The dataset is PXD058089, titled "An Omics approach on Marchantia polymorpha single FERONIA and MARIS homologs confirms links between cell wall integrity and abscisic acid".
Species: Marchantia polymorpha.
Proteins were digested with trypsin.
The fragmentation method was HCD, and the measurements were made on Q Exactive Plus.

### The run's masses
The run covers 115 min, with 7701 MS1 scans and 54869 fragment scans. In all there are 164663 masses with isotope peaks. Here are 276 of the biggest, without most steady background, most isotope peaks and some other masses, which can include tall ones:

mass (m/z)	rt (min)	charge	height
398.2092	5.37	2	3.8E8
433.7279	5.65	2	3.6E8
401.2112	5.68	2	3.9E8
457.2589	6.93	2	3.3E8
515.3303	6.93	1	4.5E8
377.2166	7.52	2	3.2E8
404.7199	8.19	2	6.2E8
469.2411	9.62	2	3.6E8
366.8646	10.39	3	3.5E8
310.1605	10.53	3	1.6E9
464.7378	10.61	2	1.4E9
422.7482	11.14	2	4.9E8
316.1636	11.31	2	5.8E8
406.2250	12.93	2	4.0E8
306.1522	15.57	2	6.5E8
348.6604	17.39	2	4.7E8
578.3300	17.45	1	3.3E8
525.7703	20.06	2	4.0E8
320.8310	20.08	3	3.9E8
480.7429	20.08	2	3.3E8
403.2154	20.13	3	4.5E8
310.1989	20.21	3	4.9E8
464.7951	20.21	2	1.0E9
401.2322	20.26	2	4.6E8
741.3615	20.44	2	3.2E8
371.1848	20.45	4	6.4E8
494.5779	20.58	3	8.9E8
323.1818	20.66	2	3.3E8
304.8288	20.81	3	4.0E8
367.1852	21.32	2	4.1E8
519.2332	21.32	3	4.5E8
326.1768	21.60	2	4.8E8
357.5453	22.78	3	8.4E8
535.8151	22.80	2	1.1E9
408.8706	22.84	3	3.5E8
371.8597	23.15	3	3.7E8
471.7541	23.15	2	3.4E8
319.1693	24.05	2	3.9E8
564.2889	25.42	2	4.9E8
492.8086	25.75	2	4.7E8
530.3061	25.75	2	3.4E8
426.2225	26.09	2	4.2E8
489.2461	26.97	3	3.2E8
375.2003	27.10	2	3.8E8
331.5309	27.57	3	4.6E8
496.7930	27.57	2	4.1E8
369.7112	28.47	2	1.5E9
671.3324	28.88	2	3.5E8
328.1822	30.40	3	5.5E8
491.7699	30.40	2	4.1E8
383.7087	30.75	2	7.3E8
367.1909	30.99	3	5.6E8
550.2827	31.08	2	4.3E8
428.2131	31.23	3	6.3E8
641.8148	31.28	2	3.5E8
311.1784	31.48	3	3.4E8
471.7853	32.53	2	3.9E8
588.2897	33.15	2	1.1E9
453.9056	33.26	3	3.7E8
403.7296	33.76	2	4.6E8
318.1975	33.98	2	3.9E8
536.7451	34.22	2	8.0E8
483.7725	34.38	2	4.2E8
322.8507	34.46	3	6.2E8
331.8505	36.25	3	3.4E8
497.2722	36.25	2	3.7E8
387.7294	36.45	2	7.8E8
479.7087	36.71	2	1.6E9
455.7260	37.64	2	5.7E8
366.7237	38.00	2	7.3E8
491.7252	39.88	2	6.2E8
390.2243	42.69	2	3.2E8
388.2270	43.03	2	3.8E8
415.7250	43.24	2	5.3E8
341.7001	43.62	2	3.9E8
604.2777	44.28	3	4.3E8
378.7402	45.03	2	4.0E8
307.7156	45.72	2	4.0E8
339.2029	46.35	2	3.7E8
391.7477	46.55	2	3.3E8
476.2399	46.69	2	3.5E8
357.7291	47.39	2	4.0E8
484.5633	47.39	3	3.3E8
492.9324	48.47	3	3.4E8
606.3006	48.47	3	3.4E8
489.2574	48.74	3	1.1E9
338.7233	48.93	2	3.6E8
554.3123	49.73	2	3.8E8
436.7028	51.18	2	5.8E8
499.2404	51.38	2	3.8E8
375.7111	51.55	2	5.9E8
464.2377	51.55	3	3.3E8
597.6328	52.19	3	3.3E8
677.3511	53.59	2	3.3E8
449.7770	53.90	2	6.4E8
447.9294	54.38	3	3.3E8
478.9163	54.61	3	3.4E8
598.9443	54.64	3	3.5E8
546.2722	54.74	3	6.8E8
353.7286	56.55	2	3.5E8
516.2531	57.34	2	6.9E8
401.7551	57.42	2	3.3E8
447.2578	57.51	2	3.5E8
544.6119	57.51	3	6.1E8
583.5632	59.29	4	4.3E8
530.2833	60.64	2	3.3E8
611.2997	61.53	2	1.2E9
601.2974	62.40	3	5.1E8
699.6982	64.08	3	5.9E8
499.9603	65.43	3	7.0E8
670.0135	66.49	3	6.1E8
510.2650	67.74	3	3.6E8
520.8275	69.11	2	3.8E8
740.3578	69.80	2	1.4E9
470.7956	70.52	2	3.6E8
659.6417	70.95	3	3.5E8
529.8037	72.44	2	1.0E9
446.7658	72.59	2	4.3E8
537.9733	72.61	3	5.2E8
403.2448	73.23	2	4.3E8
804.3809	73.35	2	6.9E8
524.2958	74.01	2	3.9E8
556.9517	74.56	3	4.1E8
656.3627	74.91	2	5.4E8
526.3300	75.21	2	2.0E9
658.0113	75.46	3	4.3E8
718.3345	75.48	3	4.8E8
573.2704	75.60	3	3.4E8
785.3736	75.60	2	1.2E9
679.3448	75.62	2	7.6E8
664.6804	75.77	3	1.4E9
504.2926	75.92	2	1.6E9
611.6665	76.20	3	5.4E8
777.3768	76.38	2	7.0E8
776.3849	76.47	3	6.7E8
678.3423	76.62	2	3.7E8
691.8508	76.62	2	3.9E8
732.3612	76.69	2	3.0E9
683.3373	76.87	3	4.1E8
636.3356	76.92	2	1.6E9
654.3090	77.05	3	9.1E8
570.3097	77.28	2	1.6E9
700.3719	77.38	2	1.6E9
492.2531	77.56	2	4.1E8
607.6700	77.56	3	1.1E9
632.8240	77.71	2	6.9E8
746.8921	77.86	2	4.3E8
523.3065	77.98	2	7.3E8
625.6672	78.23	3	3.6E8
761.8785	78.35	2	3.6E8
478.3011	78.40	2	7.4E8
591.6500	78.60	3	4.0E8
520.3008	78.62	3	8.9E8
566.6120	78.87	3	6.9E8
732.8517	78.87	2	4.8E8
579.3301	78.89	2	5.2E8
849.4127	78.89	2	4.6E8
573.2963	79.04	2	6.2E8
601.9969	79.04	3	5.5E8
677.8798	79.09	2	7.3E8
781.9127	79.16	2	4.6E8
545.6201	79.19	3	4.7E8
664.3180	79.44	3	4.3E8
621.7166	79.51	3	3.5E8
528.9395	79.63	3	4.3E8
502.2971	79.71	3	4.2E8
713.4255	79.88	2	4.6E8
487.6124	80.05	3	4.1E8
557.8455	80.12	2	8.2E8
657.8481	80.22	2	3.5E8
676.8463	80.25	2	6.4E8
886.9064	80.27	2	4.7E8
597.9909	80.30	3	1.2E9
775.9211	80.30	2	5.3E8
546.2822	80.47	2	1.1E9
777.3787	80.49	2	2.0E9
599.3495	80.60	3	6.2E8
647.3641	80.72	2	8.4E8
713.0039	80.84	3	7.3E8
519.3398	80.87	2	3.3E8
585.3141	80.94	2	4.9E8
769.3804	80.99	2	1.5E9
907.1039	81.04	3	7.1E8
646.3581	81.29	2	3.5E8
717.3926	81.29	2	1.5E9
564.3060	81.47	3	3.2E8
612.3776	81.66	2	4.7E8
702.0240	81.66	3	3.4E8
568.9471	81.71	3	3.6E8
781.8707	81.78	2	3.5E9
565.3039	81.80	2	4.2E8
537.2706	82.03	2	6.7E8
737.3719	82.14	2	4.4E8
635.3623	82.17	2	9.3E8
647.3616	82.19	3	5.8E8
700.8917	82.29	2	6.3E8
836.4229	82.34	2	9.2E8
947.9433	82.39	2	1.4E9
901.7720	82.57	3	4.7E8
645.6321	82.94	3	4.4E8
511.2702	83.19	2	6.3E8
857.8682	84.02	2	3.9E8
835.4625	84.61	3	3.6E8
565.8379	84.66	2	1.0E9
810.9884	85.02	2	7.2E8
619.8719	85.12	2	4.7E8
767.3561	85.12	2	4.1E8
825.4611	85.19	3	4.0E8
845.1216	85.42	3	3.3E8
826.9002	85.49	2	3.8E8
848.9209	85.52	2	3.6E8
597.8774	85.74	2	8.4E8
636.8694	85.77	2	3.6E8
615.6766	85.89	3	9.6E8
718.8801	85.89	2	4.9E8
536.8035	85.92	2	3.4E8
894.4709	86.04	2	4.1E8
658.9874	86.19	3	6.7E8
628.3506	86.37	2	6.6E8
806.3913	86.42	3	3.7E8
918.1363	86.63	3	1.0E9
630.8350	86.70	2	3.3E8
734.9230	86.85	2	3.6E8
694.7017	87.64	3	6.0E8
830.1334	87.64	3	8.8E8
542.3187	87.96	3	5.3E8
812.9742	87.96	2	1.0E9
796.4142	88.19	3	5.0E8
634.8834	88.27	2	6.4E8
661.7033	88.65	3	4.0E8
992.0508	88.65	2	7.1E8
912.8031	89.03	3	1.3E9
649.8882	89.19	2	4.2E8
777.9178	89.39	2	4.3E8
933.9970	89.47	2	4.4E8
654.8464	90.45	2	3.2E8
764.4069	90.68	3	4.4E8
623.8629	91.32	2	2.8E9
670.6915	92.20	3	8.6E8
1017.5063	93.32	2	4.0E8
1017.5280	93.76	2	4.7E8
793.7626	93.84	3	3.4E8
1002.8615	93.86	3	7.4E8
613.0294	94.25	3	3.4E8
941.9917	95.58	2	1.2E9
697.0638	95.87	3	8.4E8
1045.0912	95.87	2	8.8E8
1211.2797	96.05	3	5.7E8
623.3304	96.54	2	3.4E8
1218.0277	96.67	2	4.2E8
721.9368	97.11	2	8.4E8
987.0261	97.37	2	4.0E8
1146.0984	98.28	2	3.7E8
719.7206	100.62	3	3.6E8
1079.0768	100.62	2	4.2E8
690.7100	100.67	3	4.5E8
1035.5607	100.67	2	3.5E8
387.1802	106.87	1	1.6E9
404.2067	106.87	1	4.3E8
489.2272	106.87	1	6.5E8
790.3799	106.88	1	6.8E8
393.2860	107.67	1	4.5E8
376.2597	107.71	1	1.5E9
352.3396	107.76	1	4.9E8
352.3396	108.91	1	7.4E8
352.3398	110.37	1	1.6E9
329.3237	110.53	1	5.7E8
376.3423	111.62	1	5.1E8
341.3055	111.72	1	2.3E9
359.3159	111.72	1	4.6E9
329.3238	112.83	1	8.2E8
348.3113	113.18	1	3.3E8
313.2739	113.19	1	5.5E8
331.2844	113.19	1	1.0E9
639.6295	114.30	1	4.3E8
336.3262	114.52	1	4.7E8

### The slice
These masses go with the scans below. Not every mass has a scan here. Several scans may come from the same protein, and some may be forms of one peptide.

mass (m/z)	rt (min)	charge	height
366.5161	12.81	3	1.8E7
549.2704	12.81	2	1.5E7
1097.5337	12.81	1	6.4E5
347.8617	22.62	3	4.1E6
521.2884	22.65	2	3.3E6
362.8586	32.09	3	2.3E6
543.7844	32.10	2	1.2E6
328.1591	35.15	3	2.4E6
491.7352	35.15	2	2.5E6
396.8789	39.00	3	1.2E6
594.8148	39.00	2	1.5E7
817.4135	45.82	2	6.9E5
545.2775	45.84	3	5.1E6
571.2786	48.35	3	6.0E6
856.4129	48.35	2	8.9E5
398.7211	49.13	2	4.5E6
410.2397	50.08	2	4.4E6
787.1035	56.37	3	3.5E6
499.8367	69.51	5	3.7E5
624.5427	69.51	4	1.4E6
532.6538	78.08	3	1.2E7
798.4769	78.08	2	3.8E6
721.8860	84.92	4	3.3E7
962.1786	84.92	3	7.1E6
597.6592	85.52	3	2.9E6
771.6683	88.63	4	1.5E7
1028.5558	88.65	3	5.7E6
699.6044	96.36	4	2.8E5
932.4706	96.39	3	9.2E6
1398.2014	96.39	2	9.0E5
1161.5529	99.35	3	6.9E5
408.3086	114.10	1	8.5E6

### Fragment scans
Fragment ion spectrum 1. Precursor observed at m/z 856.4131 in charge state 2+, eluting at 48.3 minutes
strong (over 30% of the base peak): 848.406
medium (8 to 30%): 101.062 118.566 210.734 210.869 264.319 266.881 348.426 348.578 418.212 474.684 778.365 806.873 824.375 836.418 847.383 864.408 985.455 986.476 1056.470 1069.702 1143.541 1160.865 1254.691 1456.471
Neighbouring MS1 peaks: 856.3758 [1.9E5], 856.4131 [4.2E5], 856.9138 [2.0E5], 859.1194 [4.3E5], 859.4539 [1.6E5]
Interpretation: VGPESVSAHPGPVC[+57.0215]YR, probability 0.90
Source protein: 5-oxoprolinase (AXG93_4666s1210, A0A176W262)
Ions assigned: y14++ 778.37, y15++ 806.87, a9 836.42, y7 848.41, b9 864.41, y8 985.46, y10 1143.54

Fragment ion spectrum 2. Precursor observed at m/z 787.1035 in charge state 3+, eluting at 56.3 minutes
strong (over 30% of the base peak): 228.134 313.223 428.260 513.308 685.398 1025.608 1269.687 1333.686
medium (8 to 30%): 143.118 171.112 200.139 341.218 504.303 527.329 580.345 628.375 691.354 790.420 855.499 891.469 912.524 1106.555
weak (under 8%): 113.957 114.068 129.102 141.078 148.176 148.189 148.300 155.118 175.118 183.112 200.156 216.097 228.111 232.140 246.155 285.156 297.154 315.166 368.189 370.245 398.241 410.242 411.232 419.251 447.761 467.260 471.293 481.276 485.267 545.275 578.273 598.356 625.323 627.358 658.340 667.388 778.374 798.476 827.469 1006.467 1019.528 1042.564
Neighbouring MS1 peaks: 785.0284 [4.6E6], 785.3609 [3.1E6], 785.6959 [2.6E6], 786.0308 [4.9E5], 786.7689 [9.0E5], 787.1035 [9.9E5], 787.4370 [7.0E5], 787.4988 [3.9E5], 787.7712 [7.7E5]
Interpretation: AAVVGGNVLTSQRVTDVVLN[+0.9840]AFK, probability 0.20; else AAVVGGN[+0.9840]VLTSQRVTDVVLNAFK, probability 0.05; else other, probability 0.75
Source protein: 5-oxoprolinase (AXG93_4666s1210, A0A176W262), if the peptide is right
Ions assigned, assuming the first: y1-H2O 129.10, y3++ 183.11, a4 313.22, b4 341.22, a5 370.25, b5 398.24, b13++ 627.36

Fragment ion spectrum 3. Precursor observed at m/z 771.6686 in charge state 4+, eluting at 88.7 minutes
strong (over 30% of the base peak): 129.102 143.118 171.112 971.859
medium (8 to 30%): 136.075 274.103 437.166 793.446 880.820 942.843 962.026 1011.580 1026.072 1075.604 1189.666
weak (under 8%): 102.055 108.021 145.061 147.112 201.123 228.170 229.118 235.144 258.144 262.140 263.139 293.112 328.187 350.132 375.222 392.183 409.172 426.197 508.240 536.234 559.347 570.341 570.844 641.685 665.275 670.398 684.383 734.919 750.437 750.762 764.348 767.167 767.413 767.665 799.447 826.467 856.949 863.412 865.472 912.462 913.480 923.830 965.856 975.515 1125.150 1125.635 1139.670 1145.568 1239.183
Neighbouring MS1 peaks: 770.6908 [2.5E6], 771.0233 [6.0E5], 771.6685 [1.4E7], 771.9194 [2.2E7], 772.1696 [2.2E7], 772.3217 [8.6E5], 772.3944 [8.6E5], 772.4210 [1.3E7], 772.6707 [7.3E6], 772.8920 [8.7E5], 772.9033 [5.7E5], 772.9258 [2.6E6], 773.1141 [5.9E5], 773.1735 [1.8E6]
Interpretation: GLSGEYVEVVKPLDEESLKPNLQALLDK, probability 0.99
Source protein: 5-oxoprolinase (AXG93_4666s1210, A0A176W262)
Ions assigned: Imm-E 102.06, y1-H2O 129.10, Imm-Y 136.08, a2 143.12, internal SG 145.06, y1 147.11, b2 171.11, internal LS 201.12, internal VK 228.17, internal VE 229.12, internal YV-CO 235.14, b3 258.14, y2 262.14, internal YV 263.14, internal SGE 274.10, internal EY 293.11, internal VEV 328.19, internal GEY 350.13, y3 375.22, internal EYV 392.18, b5-H2O 426.20, internal SGEY 437.17, y5 559.35, y10++ 570.34, y10++ iso1 570.84, y17+++ 641.69, y12++ 670.40, y18+++ 684.38, y13++ 734.92, y20+++ 750.44, parent-H2O++++ 767.17, parent-NH3++++ 767.41, parent-NH3++++ iso1 767.67, y21+++ 793.45, y14++ 799.45, y22+++ 826.47, y15++ 856.95, y23+++ 880.82, y24+++ 923.83, y25+++ 942.84, y17++ 962.03, y26+++ 971.86, y9 1011.58, y18++ 1026.07, y19++ 1075.60, y20++ 1125.15, y10 1139.67, y21++ 1189.67, y22++ 1239.18

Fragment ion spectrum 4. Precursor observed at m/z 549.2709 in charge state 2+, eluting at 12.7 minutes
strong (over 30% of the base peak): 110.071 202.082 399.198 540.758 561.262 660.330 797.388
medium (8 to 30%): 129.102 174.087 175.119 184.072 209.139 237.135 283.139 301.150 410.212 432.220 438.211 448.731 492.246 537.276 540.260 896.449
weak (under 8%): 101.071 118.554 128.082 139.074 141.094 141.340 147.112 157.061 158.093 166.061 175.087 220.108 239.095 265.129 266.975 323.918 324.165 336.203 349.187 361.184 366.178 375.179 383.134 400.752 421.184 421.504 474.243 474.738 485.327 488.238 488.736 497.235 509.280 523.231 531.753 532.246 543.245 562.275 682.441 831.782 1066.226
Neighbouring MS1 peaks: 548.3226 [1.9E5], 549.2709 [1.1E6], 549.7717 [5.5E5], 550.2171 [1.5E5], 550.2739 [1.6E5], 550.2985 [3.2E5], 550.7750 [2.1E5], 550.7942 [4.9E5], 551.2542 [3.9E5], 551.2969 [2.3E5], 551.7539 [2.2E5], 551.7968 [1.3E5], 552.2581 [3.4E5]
Interpretation: NSVHVEAGER, probability 0.99
Source protein: 5-oxoprolinase (AXG93_4666s1210, A0A176W262)
Ions assigned: Imm-H 110.07, y1-NH3 158.09, a2 174.09, y1 175.12, b2-H2O 184.07, b2 202.08, internal VH-CO 209.14, internal VH 237.14, b3-H2O 283.14, b3 301.15, internal SVH 324.17, internal VHV 336.20, y3 361.18, internal HVE 366.18, y7++ 399.20, a4 410.21, b4-NH3 421.18, y4 432.22, b4 438.21, y8++ 448.73, y9++ 492.25, a5 509.28, b5 537.28, parent-H2O++ 540.26, parent-NH3++ 540.76, y5-H2O 543.25, y5 561.26, y6 660.33, y7 797.39, y8 896.45

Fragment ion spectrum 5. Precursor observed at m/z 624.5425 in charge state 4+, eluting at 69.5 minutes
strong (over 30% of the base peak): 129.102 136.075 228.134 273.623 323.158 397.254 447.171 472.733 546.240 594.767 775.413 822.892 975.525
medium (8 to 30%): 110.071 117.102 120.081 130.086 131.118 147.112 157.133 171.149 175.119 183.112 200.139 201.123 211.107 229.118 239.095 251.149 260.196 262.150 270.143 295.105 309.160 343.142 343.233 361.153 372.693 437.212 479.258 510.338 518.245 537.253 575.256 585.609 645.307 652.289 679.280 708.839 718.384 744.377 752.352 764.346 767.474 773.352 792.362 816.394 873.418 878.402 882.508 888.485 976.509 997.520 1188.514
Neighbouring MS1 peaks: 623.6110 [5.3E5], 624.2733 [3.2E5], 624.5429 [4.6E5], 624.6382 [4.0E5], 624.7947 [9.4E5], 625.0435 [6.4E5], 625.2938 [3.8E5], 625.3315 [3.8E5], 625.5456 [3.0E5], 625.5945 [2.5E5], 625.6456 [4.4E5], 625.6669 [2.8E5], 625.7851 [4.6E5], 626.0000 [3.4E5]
Interpretation: HGDHVVVEAEDYM[+15.9949]DDGSIIHLK, probability 0.99
Source protein: 5-oxoprolinase (AXG93_4666s1210, A0A176W262)
Ions assigned: Imm-H 110.07, y1-H2O 129.10, y1-NH3 130.09, Imm-Y 136.08, y1 147.11, internal SI-H2O 183.11, internal SI 201.12, internal VE-H2O 211.11, internal VE 229.12, internal IH 251.15, y2 260.20, b5++ 273.62, b6++ 323.16, b7++ 372.69, y3 397.25, b8++ 437.21, b4 447.17, b9++ 472.73, y4 510.34, a5 518.25, b10++ 537.25, b5 546.24, b11++ 594.77, b6 645.31, b7 744.38, y7 767.47, b8 873.42, y8 882.51, y9 997.52, b11 1188.51

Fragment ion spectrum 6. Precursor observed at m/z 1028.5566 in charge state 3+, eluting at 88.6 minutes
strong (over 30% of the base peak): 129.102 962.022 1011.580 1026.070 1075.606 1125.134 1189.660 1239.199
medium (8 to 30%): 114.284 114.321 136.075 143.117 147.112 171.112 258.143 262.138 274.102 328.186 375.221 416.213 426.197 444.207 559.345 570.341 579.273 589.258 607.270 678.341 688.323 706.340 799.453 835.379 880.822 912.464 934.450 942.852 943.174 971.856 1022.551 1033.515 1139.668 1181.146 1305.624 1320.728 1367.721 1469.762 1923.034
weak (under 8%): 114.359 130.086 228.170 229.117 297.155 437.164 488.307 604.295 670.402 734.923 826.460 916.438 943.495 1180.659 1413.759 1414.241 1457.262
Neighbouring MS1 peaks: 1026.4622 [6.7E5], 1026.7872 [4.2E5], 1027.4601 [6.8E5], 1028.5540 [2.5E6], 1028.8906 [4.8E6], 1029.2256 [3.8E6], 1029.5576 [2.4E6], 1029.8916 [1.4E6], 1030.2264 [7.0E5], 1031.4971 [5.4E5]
The same neutral mass as scan 3, in a different charge state and at about the same time. Shared peaks include scan 3's y13++, y17++, y18++, y19++, y20++, y21++, y22++ and y26+++.
Interpretation: GLSGEYVEVVKPLDEESLKPNLQALLDK, probability 0.99
Source protein: 5-oxoprolinase (AXG93_4666s1210, A0A176W262)
Ions assigned: y1-H2O 129.10, y1-NH3 130.09, Imm-Y 136.08, a2 143.12, y1 147.11, b2 171.11, internal VK 228.17, internal VE 229.12, b3 258.14, y2 262.14, internal SGE 274.10, b4-H2O 297.16, internal VEV 328.19, y3 375.22, a5 416.21, b5-H2O 426.20, internal SGEY 437.16, b5 444.21, y4 488.31, y5 559.35, y10++ 570.34, a6 579.27, b6-H2O 589.26, b6 607.27, y12++ 670.40, a7 678.34, b7-H2O 688.32, b7 706.34, y13++ 734.92, b8 835.38, b17++ 916.44, b9 934.45, y17++ 962.02, y26+++ 971.86, y9 1011.58, parent-H2O+++ 1022.55, y18++ 1026.07, b10 1033.52, y19++ 1075.61, y20++ 1125.13, y10 1139.67, y21-H2O++ 1180.66, y21-NH3++ 1181.15, y21++ 1189.66, y22++ 1239.20, y23++ 1320.73, y25++ 1413.76, y26++ 1457.26, b14-NH3 1469.76, y17 1923.03

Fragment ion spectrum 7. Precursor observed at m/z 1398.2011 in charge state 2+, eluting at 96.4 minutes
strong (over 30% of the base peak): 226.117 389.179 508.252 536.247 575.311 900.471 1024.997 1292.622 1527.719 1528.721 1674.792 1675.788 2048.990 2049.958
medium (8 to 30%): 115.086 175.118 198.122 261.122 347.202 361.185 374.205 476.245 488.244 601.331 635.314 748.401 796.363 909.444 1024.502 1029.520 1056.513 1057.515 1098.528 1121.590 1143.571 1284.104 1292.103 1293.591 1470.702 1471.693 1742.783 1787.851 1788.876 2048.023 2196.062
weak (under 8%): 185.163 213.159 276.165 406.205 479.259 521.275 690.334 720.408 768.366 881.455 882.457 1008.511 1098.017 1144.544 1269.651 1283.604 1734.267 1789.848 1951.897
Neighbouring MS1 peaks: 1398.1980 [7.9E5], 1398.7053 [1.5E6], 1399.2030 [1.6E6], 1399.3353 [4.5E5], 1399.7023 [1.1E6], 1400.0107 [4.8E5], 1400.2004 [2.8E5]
Interpretation: VIPQYFPYIFGPTENEPLDVEATR, probability 0.99
Source protein: 5-oxoprolinase (AXG93_4666s1210, A0A176W262)
Ions assigned: y1 175.12, a2 185.16, b2 213.16, y2 276.17, y3 347.20, internal PYI 374.21, internal PQY 389.18, y4 476.25, internal FPYI 521.28, internal PQYF 536.25, y5 575.31, b5 601.33, y6 690.33, a6 720.41, b6 748.40, internal PQYFPY 796.36, y8-H2O 882.46, y8 900.47, b8 1008.51, y18++ 1024.50, y9 1029.52, y19++ 1098.02, b9 1121.59, y10 1143.57, y22-NH3++ 1283.60, y22-NH3++ iso1 1284.10, y22++ 1292.10, y13 1470.70, y13 iso1 1471.69, y14 1527.72, y14 iso1 1528.72, y15 1674.79, y15 iso1 1675.79, y16 1787.85

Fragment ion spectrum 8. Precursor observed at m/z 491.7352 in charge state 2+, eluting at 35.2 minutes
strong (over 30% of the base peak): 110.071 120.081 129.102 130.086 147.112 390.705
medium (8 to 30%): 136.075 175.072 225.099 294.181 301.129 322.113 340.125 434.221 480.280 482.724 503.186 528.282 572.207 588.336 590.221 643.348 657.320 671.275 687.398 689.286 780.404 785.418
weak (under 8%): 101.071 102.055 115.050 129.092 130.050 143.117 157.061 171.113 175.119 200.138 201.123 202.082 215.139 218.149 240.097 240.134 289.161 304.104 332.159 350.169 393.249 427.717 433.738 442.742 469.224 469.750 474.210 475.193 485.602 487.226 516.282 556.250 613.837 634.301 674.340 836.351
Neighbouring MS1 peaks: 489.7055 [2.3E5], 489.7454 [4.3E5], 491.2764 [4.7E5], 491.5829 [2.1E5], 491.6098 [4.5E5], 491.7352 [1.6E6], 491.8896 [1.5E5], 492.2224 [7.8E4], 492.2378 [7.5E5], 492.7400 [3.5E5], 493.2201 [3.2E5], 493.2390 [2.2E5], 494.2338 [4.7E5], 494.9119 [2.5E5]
Interpretation: DSHYSVFK, probability 0.99
Source protein: Serine decarboxylase (AXG93_1420s1010, A0A176VWP5)
Ions assigned: Imm-H 110.07, Imm-F 120.08, y1-H2O 129.10, y1-NH3 130.09, Imm-Y 136.08, y1 147.11, a2 175.07, internal SH 225.10, y2 294.18, internal HY 301.13, b3-H2O 322.11, internal YSV-H2O 332.16, b3 340.13, internal YSV 350.17, y6++ 390.71, y3 393.25, y7++ 434.22, a4 475.19, y4 480.28, parent-H2O++ 482.72, internal HYSV 487.23, b4 503.19, b5-H2O 572.21, b5 590.22, y5 643.35, b6-H2O 671.28, b6 689.29, y6 780.40, b7 836.35

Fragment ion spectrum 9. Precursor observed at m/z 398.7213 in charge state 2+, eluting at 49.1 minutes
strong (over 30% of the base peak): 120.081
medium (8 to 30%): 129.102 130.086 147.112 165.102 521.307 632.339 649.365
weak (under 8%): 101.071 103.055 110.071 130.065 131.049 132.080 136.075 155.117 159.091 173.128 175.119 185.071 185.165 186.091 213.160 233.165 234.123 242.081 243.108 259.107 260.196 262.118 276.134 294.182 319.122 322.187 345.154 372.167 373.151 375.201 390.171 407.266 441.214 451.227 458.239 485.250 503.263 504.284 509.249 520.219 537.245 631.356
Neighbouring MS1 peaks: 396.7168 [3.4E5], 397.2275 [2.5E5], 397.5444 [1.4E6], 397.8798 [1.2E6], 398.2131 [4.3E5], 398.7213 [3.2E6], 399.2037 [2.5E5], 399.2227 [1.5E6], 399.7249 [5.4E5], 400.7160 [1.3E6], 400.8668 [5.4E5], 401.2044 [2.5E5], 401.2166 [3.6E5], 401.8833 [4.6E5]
Interpretation: FQAGVFK, probability 0.45; else other, probability 0.55
Source protein: 5-oxoprolinase (AXG93_4666s1210, A0A176W262), if the peptide is right
Ions assigned: Imm-Q 101.07, Imm-F 120.08, y1-H2O 129.10, y1-NH3 130.09, y1 147.11, b2-NH3 259.11, b2 276.13, y2 294.18, internal AGVF 375.20, b5-H2O 485.25, b5 503.26, y5-NH3 504.28, y5 521.31, y6-NH3 632.34, y6 649.37

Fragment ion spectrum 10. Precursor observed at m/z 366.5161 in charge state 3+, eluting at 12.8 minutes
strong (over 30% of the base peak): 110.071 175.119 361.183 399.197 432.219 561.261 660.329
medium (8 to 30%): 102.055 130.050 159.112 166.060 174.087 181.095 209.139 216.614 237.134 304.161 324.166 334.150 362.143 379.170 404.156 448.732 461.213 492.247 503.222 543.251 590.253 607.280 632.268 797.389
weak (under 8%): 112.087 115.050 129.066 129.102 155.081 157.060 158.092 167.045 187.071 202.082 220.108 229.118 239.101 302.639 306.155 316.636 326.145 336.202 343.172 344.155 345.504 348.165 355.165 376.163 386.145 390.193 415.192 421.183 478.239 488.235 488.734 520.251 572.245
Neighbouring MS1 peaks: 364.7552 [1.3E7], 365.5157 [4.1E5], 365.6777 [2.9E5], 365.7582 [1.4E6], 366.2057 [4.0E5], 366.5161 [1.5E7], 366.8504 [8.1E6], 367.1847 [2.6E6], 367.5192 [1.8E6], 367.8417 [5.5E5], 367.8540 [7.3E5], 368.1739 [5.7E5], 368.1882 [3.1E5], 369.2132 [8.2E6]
The same neutral mass as scan 4, at another charge and at about the same time. Shared peaks include scan 4's y3, y4, y5, y6, y7, y7++, y8++ and y9++.
Interpretation: NSVHVEAGER, probability 0.99
Source protein: 5-oxoprolinase (AXG93_4666s1210, A0A176W262)
Ions assigned: Imm-E 102.06, Imm-H 110.07, Imm-R-NH3 112.09, internal AG 129.07, y1-NH3 158.09, a2 174.09, y1 175.12, y3++ 181.10, internal GE 187.07, b2 202.08, internal VH-CO 209.14, y4++ 216.61, internal VE 229.12, internal VH 237.13, y2 304.16, internal SVH-H2O 306.16, internal SVH 324.17, internal VHV 336.20, y3-H2O 343.17, y3-NH3 344.16, y3 361.18, y7-H2O++ 390.19, y7++ 399.20, y4-NH3 415.19, b4-NH3 421.18, y4 432.22, y8++ 448.73, y9++ 492.25, b5-NH3 520.25, y5-H2O 543.25, y5 561.26, y6 660.33, y7 797.39

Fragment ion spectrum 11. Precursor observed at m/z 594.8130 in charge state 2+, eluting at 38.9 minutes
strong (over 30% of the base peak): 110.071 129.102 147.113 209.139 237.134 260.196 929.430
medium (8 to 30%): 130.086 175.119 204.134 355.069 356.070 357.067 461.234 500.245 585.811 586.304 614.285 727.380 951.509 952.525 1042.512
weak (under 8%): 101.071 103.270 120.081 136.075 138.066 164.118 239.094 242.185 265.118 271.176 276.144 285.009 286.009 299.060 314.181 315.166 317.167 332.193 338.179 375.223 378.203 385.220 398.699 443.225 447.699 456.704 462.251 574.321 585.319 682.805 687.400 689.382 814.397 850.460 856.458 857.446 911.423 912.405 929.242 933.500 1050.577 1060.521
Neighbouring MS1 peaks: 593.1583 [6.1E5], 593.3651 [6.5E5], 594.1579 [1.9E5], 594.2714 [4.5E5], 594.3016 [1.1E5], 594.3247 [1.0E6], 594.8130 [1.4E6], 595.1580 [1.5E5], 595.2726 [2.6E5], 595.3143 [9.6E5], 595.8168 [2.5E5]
Interpretation: RVEDNLSDLK, probability 0.99
Source protein: 5-oxoprolinase (AXG93_4666s1210, A0A176W262)
Ions assigned: y1-H2O 129.10, y1-NH3 130.09, y1 147.11, y2-H2O 242.19, y2 260.20, internal NLS 315.17, y3 375.22, b3 385.22, b7-H2O++ 398.70, b8-NH3++ 456.70, y4 462.25, b4 500.25, parent-H2O++ 585.81, parent-NH3++ 586.30, b5 614.29, y6 689.38, b6 727.38, b7 814.40, b8-H2O 911.42, b8-NH3 912.41, b8 929.43, b9 1042.51

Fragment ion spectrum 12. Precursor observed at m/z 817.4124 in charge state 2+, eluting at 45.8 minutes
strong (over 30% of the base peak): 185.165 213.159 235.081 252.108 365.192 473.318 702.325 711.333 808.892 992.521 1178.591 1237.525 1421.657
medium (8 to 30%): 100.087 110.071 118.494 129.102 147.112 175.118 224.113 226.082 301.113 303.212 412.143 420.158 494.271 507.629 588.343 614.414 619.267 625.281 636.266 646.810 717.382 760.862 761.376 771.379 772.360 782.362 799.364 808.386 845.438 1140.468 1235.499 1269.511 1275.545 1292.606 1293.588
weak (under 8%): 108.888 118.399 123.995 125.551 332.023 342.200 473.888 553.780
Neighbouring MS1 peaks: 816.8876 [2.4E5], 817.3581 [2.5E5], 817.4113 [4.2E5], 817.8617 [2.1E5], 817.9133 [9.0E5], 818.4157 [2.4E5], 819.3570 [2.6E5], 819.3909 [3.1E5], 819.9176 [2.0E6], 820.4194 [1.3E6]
Interpretation: LVENGEFQEDGIRK, probability 0.99
Source protein: 5-oxoprolinase (AXG93_4666s1210, A0A176W262)
Ions assigned: y1-H2O 129.10, y1 147.11, a2 185.17, b2 213.16, internal ENG 301.11, y2 303.21, b3 342.20, y4 473.32, y5 588.34, b6-NH3 625.28, y11++ 646.81, y12-H2O++ 702.33, y12++ 711.33, y6 717.38, y13++ 760.86, parent-NH3++ 808.89, y7 845.44, y8 992.52, y11 1292.61, y12 1421.66

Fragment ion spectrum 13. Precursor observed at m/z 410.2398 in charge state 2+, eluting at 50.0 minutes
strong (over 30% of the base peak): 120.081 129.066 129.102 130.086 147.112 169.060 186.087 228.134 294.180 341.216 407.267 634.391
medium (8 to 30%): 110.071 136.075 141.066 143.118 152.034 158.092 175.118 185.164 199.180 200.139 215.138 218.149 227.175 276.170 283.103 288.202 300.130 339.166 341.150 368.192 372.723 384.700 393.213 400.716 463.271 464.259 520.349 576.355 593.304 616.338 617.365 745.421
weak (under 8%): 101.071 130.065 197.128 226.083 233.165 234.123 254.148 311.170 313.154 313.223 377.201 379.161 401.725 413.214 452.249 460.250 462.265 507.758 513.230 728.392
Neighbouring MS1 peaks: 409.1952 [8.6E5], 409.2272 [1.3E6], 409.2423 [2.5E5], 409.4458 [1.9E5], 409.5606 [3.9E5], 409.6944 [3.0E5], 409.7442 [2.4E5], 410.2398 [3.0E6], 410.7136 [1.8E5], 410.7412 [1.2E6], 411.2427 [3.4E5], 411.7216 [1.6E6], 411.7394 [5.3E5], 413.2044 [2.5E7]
Interpretation: GQNLLFK, probability 0.99
Source protein: 5-oxoprolinase (AXG93_4666s1210, A0A176W262)
Ions assigned: Imm-Q 101.07, Imm-F 120.08, y1-H2O 129.10, y1-NH3 130.09, y1 147.11, a2 158.09, b2-NH3 169.06, b2 186.09, internal LL-CO 199.18, internal NL-CO 200.14, internal LL 227.18, internal NL 228.13, y2-H2O 276.17, b3-NH3 283.10, y2 294.18, b3 300.13, internal NLL 341.22, parent-NH3++ 401.73, y3 407.27, b4 413.21, y4 520.35, y5-NH3 617.37, y5 634.39, y6-NH3 745.42

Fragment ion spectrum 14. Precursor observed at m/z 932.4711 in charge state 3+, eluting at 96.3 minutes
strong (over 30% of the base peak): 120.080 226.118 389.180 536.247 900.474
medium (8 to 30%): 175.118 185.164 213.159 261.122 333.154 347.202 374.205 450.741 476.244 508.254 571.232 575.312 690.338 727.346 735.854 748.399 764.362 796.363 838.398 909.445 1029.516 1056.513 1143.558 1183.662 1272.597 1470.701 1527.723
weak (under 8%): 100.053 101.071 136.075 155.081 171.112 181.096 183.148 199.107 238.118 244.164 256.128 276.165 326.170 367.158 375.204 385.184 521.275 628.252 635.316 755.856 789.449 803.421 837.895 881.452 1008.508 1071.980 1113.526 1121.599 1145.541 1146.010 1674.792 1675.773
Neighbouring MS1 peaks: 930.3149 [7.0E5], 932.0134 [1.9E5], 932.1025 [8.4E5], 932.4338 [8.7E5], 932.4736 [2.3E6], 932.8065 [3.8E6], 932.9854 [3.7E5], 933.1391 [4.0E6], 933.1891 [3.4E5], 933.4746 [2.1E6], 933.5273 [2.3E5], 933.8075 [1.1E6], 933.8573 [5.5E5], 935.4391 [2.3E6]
Same neutral mass as scan 7, at another charge and at about the same time. The peaks in common include that scan's y5, y6, y8, y9, y10, y13, y14 and y15.
Interpretation: VIPQYFPYIFGPTENEPLDVEATR, probability 0.99
Source protein: 5-oxoprolinase (AXG93_4666s1210, A0A176W262)
Ions assigned: Imm-Q 101.07, Imm-F 120.08, Imm-Y 136.08, internal GP 155.08, internal PT-CO 171.11, y1 175.12, internal PT-H2O 181.10, a2 185.16, internal PT 199.11, b2 213.16, internal PQ 226.12, internal GPT-H2O 238.12, internal GPT 256.13, internal PY 261.12, y2 276.17, internal PLD 326.17, y3 347.20, internal PYI 374.21, internal PQY 389.18, y8++ 450.74, y4 476.24, internal FPYI 521.28, internal PQYF 536.25, internal PTENE 571.23, y5 575.31, y6 690.34, y13-NH3++ 727.35, y13++ 735.85, b6 748.40, y14-NH3++ 755.86, y14++ 764.36, internal PQYFPY 796.36, y7 803.42, y15++ 837.90, y15++ iso1 838.40, y8 900.47, b8 1008.51, y9 1029.52, b9 1121.60, y10 1143.56, y11 1272.60, y13 1470.70, y14 1527.72, y15 1674.79

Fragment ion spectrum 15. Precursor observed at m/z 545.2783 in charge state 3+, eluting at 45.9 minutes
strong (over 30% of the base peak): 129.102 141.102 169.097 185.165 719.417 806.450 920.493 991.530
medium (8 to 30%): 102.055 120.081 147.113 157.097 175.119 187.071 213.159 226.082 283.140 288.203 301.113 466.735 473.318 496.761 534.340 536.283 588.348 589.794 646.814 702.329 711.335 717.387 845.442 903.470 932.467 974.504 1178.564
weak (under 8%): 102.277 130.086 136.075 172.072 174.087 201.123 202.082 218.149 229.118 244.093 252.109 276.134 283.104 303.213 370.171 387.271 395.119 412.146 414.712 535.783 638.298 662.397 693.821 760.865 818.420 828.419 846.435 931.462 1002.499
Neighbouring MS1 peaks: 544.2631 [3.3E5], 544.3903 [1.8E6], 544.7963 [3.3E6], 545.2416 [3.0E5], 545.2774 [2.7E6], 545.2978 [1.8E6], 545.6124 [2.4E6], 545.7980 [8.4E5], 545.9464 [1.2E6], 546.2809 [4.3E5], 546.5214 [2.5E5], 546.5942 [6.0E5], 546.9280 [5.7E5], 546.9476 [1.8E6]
Same neutral mass as scan 12, in a different charge state and at about the same time. Recurring here: scan 12's y2, y4, y5, y6, y7, y11++, y12++ and y13++.
Interpretation: LVENGEFQEDGIRK, probability 0.99
Source protein: 5-oxoprolinase (AXG93_4666s1210, A0A176W262)
Ions assigned: Imm-E 102.06, Imm-F 120.08, y1-H2O 129.10, y1-NH3 130.09, y1 147.11, a2 185.17, b2 213.16, internal ENG-H2O 283.10, internal ENG 301.11, y2 303.21, y7-NH3++ 414.71, y4 473.32, y8++ 496.76, y5 588.35, y10++ 589.79, y11-NH3++ 638.30, y11++ 646.81, y12-H2O++ 702.33, y12++ 711.34, y6 717.39, y13++ 760.87, y7-NH3 828.42, y7 845.44, y8-H2O 974.50

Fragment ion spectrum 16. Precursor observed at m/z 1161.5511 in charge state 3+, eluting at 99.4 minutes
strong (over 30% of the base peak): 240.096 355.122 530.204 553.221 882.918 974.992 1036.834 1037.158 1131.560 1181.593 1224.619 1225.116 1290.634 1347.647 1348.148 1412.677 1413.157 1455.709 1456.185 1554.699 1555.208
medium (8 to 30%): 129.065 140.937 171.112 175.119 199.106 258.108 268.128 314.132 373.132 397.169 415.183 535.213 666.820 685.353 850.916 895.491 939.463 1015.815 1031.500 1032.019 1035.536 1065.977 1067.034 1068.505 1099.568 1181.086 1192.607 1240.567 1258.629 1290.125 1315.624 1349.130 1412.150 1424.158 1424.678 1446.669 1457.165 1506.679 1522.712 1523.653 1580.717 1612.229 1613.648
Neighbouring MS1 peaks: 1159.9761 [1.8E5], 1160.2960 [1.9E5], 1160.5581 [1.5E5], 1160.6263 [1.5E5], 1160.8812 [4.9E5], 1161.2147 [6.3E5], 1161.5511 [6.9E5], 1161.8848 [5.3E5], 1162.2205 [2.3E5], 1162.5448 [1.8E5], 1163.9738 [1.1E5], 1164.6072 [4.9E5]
Interpretation: EQDPTSEDMSVEAIALGFLDVANEAM[+15.9949]C[+57.0215]RPIR as its M+2 isotope, probability 0.85; else other, probability 0.15
Source protein: 5-oxoprolinase (AXG93_4666s1210, A0A176W262)
Ions assigned: y1 175.12, b2-H2O 240.10, b2 258.11, internal DPT 314.13, b3-H2O 355.12, b3 373.13, internal PTSED 530.20, b5-H2O 553.22, y11++ 666.82, y15-CH4SO++ 850.92, y15++ 882.92, y16++ 939.46, y17++ 974.99, y19++ 1067.03, y20-CH4SO++ 1099.57, y20++ 1131.56, y21++ 1181.09, y21++ iso1 1181.59, y22-CH4SO++ 1192.61, y22++ 1224.62, y22++ iso1 1225.12, y23++ 1290.13, y23++ iso1 1290.63, y11-NH3 1315.62, y24++ 1347.65, y24++ iso1 1348.15, y25++ 1412.15, y26-H2O++ 1446.67, y26++ 1455.71, y28++ 1554.70, y28++ iso1 1555.21, y29++ 1612.23

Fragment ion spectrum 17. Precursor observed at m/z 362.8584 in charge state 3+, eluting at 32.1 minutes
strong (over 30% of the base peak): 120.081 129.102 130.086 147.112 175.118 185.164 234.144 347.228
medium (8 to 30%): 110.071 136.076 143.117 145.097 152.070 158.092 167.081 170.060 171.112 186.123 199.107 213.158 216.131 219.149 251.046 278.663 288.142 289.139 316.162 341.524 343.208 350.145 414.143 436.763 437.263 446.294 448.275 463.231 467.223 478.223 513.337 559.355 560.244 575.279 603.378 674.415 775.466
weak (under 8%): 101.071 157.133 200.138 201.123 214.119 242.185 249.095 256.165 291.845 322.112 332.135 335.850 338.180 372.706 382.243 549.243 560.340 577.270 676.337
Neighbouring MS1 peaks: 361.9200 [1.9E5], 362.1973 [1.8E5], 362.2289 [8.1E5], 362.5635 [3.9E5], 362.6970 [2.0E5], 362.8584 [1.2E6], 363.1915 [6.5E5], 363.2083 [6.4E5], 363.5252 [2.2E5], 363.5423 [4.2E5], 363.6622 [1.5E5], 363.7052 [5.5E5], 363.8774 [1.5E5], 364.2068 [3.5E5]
Interpretation: M[+15.9949]EHINVLSK, probability 0.99
Source protein: Serine decarboxylase (AXG93_1420s1010, A0A176VWP5)
Ions assigned: Imm-H 110.07, y1-H2O 129.10, y1-NH3 130.09, y1 147.11, y2-H2O 216.13, y2 234.14, parent-CH4SO+++ 341.52, y3 347.23, b3-CH4SO 350.15, b3 414.14, y4 446.29, b4-CH4SO 463.23, y5 560.34, b5-CH4SO 577.27, b6-CH4SO 676.34

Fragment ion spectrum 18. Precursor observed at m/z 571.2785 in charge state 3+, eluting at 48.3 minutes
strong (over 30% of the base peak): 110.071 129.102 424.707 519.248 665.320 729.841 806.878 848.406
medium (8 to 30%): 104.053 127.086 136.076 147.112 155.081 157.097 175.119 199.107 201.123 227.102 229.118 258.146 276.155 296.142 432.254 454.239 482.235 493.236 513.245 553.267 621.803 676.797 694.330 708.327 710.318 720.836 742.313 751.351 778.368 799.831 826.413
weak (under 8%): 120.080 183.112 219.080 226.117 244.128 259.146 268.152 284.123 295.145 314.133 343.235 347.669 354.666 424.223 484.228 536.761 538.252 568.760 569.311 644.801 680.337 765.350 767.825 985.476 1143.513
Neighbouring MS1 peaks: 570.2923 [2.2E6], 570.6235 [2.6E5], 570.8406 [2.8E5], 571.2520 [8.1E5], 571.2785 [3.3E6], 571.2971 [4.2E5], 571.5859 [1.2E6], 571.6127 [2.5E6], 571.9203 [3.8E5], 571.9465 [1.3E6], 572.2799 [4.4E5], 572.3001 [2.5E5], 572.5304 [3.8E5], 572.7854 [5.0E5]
The same neutral mass as scan 1, at another charge and at about the same time. Recurring here: that scan's y7, y14++ and y15++.
Interpretation: VGPESVSAHPGPVC[+57.0215]YR, probability 0.99
Source protein: 5-oxoprolinase (AXG93_4666s1210, A0A176W262)
Ions assigned: Imm-H 110.07, internal GP-CO 127.09, a2 129.10, Imm-Y 136.08, internal GP 155.08, b2 157.10, y1 175.12, internal PE-CO 199.11, internal PE 227.10, internal VSA 258.15, internal GPE 284.12, internal PES 314.13, y5++ 347.67, y7++ 424.71, y8++ 493.24, y14+++ 519.25, y15+++ 538.25, y11++ 621.80, y12++ 665.32, y5 694.33, y13-H2O++ 720.84, y13++ 729.84, y6 751.35, y14++ 778.37, y15++ 806.88, y7 848.41

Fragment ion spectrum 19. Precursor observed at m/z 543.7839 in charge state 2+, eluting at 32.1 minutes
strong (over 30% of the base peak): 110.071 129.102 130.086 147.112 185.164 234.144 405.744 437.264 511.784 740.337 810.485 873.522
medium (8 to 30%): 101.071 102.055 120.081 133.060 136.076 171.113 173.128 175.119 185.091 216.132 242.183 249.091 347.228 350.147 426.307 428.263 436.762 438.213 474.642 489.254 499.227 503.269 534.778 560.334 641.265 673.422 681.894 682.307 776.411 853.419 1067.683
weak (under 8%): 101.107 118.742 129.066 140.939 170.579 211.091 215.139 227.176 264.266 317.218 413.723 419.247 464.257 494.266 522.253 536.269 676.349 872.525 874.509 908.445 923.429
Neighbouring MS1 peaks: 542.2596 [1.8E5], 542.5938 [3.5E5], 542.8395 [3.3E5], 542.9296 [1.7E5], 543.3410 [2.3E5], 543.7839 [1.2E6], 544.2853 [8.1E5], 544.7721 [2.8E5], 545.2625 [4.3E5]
Same neutral mass as scan 17, in a different charge state and at about the same time. Recurring here: that scan's y1, y2, y3 and y5.
Interpretation: M[+15.9949]EHINVLSK, probability 0.99
Source protein: Serine decarboxylase (AXG93_1420s1010, A0A176VWP5)
Ions assigned: Imm-K 101.11, Imm-E 102.06, Imm-H 110.07, y1-H2O 129.10, y1-NH3 130.09, y1 147.11, y4-NH3++ 215.14, y2-H2O 216.13, y2 234.14, a2 249.09, y3 347.23, b3-CH4SO 350.15, y7++ 405.74, internal HINV 464.26, parent-CH4SO++ 511.78, parent-H2O++ 534.78, y5 560.33, b5 641.27, y6 673.42, b6 740.34, y7 810.49, b7 853.42, b8-NH3 923.43

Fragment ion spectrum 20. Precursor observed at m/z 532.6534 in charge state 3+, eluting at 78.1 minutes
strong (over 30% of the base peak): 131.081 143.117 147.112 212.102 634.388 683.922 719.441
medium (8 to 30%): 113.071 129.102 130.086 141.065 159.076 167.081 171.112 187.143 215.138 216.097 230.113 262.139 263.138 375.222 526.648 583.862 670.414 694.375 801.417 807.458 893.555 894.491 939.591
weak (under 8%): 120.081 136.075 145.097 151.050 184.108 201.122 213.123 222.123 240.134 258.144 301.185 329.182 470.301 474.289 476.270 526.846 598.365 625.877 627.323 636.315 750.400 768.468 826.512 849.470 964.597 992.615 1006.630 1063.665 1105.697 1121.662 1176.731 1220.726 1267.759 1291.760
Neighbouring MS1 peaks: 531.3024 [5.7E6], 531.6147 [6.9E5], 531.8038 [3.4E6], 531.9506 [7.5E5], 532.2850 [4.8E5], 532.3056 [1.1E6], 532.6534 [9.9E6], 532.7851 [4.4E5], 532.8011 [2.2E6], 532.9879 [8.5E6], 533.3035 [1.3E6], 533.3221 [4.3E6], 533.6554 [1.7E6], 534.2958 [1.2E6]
Interpretation: GTAVTNILRPVVLDK, probability 0.99
Source protein: 5-oxoprolinase (AXG93_4666s1210, A0A176W262)
Ions assigned: y1-H2O 129.10, y1-NH3 130.09, a2 131.08, b2-H2O 141.07, internal AV-CO 143.12, y1 147.11, b2 159.08, internal AV 171.11, internal VT 201.12, b3-H2O 212.10, internal TN 216.10, b3 230.11, y2 262.14, a4 301.19, b4 329.18, y3 375.22, y8++ 470.30, y4 474.29, parent-H2O+++ 526.65, y9++ 526.85, y10++ 583.86, y11-NH3++ 625.88, y11++ 634.39, y6 670.41, y12++ 683.92, y13++ 719.44, y7 826.51, y8 939.59, y11 1267.76

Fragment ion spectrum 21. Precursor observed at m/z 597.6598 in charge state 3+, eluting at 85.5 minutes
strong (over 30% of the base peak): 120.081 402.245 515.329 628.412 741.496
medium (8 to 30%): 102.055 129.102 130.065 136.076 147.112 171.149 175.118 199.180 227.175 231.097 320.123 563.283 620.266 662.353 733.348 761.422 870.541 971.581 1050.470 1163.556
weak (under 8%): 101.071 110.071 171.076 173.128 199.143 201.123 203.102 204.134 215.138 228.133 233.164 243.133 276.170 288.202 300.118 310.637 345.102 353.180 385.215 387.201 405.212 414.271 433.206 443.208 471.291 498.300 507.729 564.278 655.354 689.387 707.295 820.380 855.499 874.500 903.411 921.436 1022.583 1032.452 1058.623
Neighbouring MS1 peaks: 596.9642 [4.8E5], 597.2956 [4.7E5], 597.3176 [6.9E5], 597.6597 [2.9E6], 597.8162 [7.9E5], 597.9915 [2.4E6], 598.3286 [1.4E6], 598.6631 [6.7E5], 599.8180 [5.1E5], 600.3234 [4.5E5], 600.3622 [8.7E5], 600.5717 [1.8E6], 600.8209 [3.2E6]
Interpretation: FKDNDISTELLLNLR, probability 0.99
Source protein: 5-oxoprolinase (AXG93_4666s1210, A0A176W262)
Ions assigned: Imm-E 102.06, Imm-F 120.08, internal IS-CO 173.13, y1 175.12, internal LL-CO 199.18, internal IS 201.12, internal TE-CO 203.10, internal EL-CO 215.14, internal LL 227.18, internal LN 228.13, internal TE 231.10, internal EL 243.13, b2 276.17, y2 288.20, b5++ 310.64, internal DND 345.10, y3-NH3 385.22, y3 402.25, y4-NH3 498.30, y4 515.33, b5 620.27, y5 628.41, b6 733.35, y6 741.50, b7 820.38, y7 870.54, b8-H2O 903.41, b8 921.44, y8 971.58, b9-H2O 1032.45, b9 1050.47, y9 1058.62, b10 1163.56

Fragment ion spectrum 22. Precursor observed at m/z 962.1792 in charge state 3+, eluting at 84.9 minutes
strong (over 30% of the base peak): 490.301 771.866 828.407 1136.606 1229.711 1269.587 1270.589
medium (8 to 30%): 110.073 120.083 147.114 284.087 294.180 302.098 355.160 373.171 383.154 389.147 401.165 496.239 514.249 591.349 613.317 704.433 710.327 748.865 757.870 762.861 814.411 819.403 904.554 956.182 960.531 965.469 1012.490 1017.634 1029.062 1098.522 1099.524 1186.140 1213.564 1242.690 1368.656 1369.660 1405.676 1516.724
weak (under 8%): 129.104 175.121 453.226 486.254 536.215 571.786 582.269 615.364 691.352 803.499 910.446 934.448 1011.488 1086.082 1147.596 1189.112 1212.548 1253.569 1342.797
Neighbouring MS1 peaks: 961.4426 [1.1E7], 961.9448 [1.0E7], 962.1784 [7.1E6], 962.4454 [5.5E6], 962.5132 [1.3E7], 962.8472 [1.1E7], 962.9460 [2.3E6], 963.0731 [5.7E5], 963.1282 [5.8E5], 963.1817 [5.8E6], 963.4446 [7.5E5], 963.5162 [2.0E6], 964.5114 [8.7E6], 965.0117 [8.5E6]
Interpretation: EGDVLVTNHPAAGGSHLPDITVITPVFK, probability 0.99
Source protein: 5-oxoprolinase (AXG93_4666s1210, A0A176W262)
Ions assigned: Imm-H 110.07, Imm-F 120.08, y1 147.11, b3-H2O 284.09, y2 294.18, b3 302.10, a4 373.17, b4-H2O 383.15, b4 401.17, a5 486.25, y4 490.30, b5-H2O 496.24, b5 514.25, y5 591.35, b6 613.32, y11++ 615.36, y6 704.43, b16-H2O++ 762.86, b16++ 771.87, y7 803.50, b17-H2O++ 819.40, b8 828.41, y8 904.55, b19++ 934.45, parent-H2O+++ 956.18, y19++ 960.53, b9 965.47, y9 1017.63, y20++ 1029.06, y21++ 1086.08, y22++ 1136.61, b23++ 1147.60, y23++ 1186.14, b24-H2O++ 1189.11, y11 1229.71, y24++ 1242.69, y12 1342.80, b15 1405.68
Probable second peptide in the scan: MSSTFVGNSTSIQEMFR (2+), giving y3 453.23, y4 582.27, y5 710.33, y7 910.45, y8 1011.49, y9 1098.52, b12 1212.55, y11 1269.59, y12 1368.66

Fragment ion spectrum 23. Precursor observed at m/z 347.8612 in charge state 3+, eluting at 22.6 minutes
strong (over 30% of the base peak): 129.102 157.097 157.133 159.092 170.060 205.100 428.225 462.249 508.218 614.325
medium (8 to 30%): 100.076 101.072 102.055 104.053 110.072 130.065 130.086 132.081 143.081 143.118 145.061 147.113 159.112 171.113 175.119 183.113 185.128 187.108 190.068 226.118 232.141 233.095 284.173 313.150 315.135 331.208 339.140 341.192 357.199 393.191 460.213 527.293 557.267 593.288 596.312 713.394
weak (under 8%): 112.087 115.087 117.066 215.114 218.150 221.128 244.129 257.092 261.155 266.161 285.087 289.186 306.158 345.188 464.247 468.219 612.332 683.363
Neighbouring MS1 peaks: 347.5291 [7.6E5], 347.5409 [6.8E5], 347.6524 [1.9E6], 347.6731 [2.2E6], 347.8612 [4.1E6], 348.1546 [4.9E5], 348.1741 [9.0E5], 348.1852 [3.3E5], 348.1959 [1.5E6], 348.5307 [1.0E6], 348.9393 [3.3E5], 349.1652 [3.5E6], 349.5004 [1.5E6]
Interpretation: AIGSVSVSGHK, probability 0.99
Source protein: Serine decarboxylase (AXG93_1420s1010, A0A176VWP5)
Ions assigned: Imm-H 110.07, y1-H2O 129.10, y1-NH3 130.09, y1 147.11, a2 157.13, b2 185.13, internal GSV-H2O 226.12, internal GSV 244.13, y2-H2O 266.16, y2 284.17, y3 341.19, y7++ 357.20, y4 428.23, y5 527.29, y6-H2O 596.31, y6 614.33, y7 713.39

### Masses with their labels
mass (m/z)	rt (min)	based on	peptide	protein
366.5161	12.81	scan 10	NSVHVEAGER	5-oxoprolinase (A0A176W262)
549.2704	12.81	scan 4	NSVHVEAGER	5-oxoprolinase (A0A176W262)
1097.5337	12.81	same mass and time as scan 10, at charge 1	NSVHVEAGER	5-oxoprolinase (A0A176W262)
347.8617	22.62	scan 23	AIGSVSVSGHK	Serine decarboxylase (A0A176VWP5)
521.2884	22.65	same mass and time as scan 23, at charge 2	AIGSVSVSGHK	Serine decarboxylase (A0A176VWP5)
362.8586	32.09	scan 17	M[+15.9949]EHINVLSK	Serine decarboxylase (A0A176VWP5)
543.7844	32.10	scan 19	M[+15.9949]EHINVLSK	Serine decarboxylase (A0A176VWP5)
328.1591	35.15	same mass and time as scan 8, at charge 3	DSHYSVFK	Serine decarboxylase (A0A176VWP5)
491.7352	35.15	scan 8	DSHYSVFK	Serine decarboxylase (A0A176VWP5)
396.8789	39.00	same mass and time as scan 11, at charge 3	RVEDNLSDLK	5-oxoprolinase (A0A176W262)
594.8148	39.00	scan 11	RVEDNLSDLK	5-oxoprolinase (A0A176W262)
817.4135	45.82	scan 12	LVENGEFQEDGIRK	5-oxoprolinase (A0A176W262)
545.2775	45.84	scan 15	LVENGEFQEDGIRK	5-oxoprolinase (A0A176W262)
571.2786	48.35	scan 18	VGPESVSAHPGPVC[+57.0215]YR	5-oxoprolinase (A0A176W262)
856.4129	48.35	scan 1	VGPESVSAHPGPVC[+57.0215]YR	5-oxoprolinase (A0A176W262)
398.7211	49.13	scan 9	FQAGVFK (only a guess)	5-oxoprolinase (A0A176W262), if the peptide is right
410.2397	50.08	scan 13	GQNLLFK	5-oxoprolinase (A0A176W262)
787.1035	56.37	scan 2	AAVVGGNVLTSQRVTDVVLN[+0.9840]AFK (only a guess)	5-oxoprolinase (A0A176W262), if the peptide is right
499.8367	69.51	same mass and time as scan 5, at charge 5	HGDHVVVEAEDYM[+15.9949]DDGSIIHLK	5-oxoprolinase (A0A176W262)
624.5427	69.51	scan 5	HGDHVVVEAEDYM[+15.9949]DDGSIIHLK	5-oxoprolinase (A0A176W262)
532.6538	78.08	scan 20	GTAVTNILRPVVLDK	5-oxoprolinase (A0A176W262)
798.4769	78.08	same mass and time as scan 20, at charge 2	GTAVTNILRPVVLDK	5-oxoprolinase (A0A176W262)
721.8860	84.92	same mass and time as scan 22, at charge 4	EGDVLVTNHPAAGGSHLPDITVITPVFK	5-oxoprolinase (A0A176W262)
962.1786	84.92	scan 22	EGDVLVTNHPAAGGSHLPDITVITPVFK	5-oxoprolinase (A0A176W262)
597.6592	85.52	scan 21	FKDNDISTELLLNLR	5-oxoprolinase (A0A176W262)
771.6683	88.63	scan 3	GLSGEYVEVVKPLDEESLKPNLQALLDK	5-oxoprolinase (A0A176W262)
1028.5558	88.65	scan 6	GLSGEYVEVVKPLDEESLKPNLQALLDK	5-oxoprolinase (A0A176W262)
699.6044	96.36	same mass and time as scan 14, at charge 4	VIPQYFPYIFGPTENEPLDVEATR	5-oxoprolinase (A0A176W262)
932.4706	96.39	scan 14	VIPQYFPYIFGPTENEPLDVEATR	5-oxoprolinase (A0A176W262)
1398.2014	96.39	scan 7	VIPQYFPYIFGPTENEPLDVEATR	5-oxoprolinase (A0A176W262)
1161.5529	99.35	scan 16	EQDPTSEDMSVEAIALGFLDVANEAM[+15.9949]C[+57.0215]RPIR as its M+2 isotope	5-oxoprolinase (A0A176W262)
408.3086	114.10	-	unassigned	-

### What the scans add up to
- Scans 1, 3, 4, 5, 6, 7, 10, 11, 12, 13, 14, 15, 16, 18, 20, 21 and 22: 12 peptides of 5-oxoprolinase (AXG93_4666s1210, A0A176W262). These scans cover residues 166-193, 380-395, 412-435, 451-481, 578-592, 642-656, 818-845, 889-902, 928-937, 997-1018, 1234-1240 and 1252-1261 of its 1278 residues. Scans 2 and 9 may belong here too.
- Scans 8, 17, 19 and 23: 3 peptides of Serine decarboxylase (AXG93_1420s1010, A0A176VWP5). These scans cover residues 226-233, 331-341 and 356-364 of its 523 residues.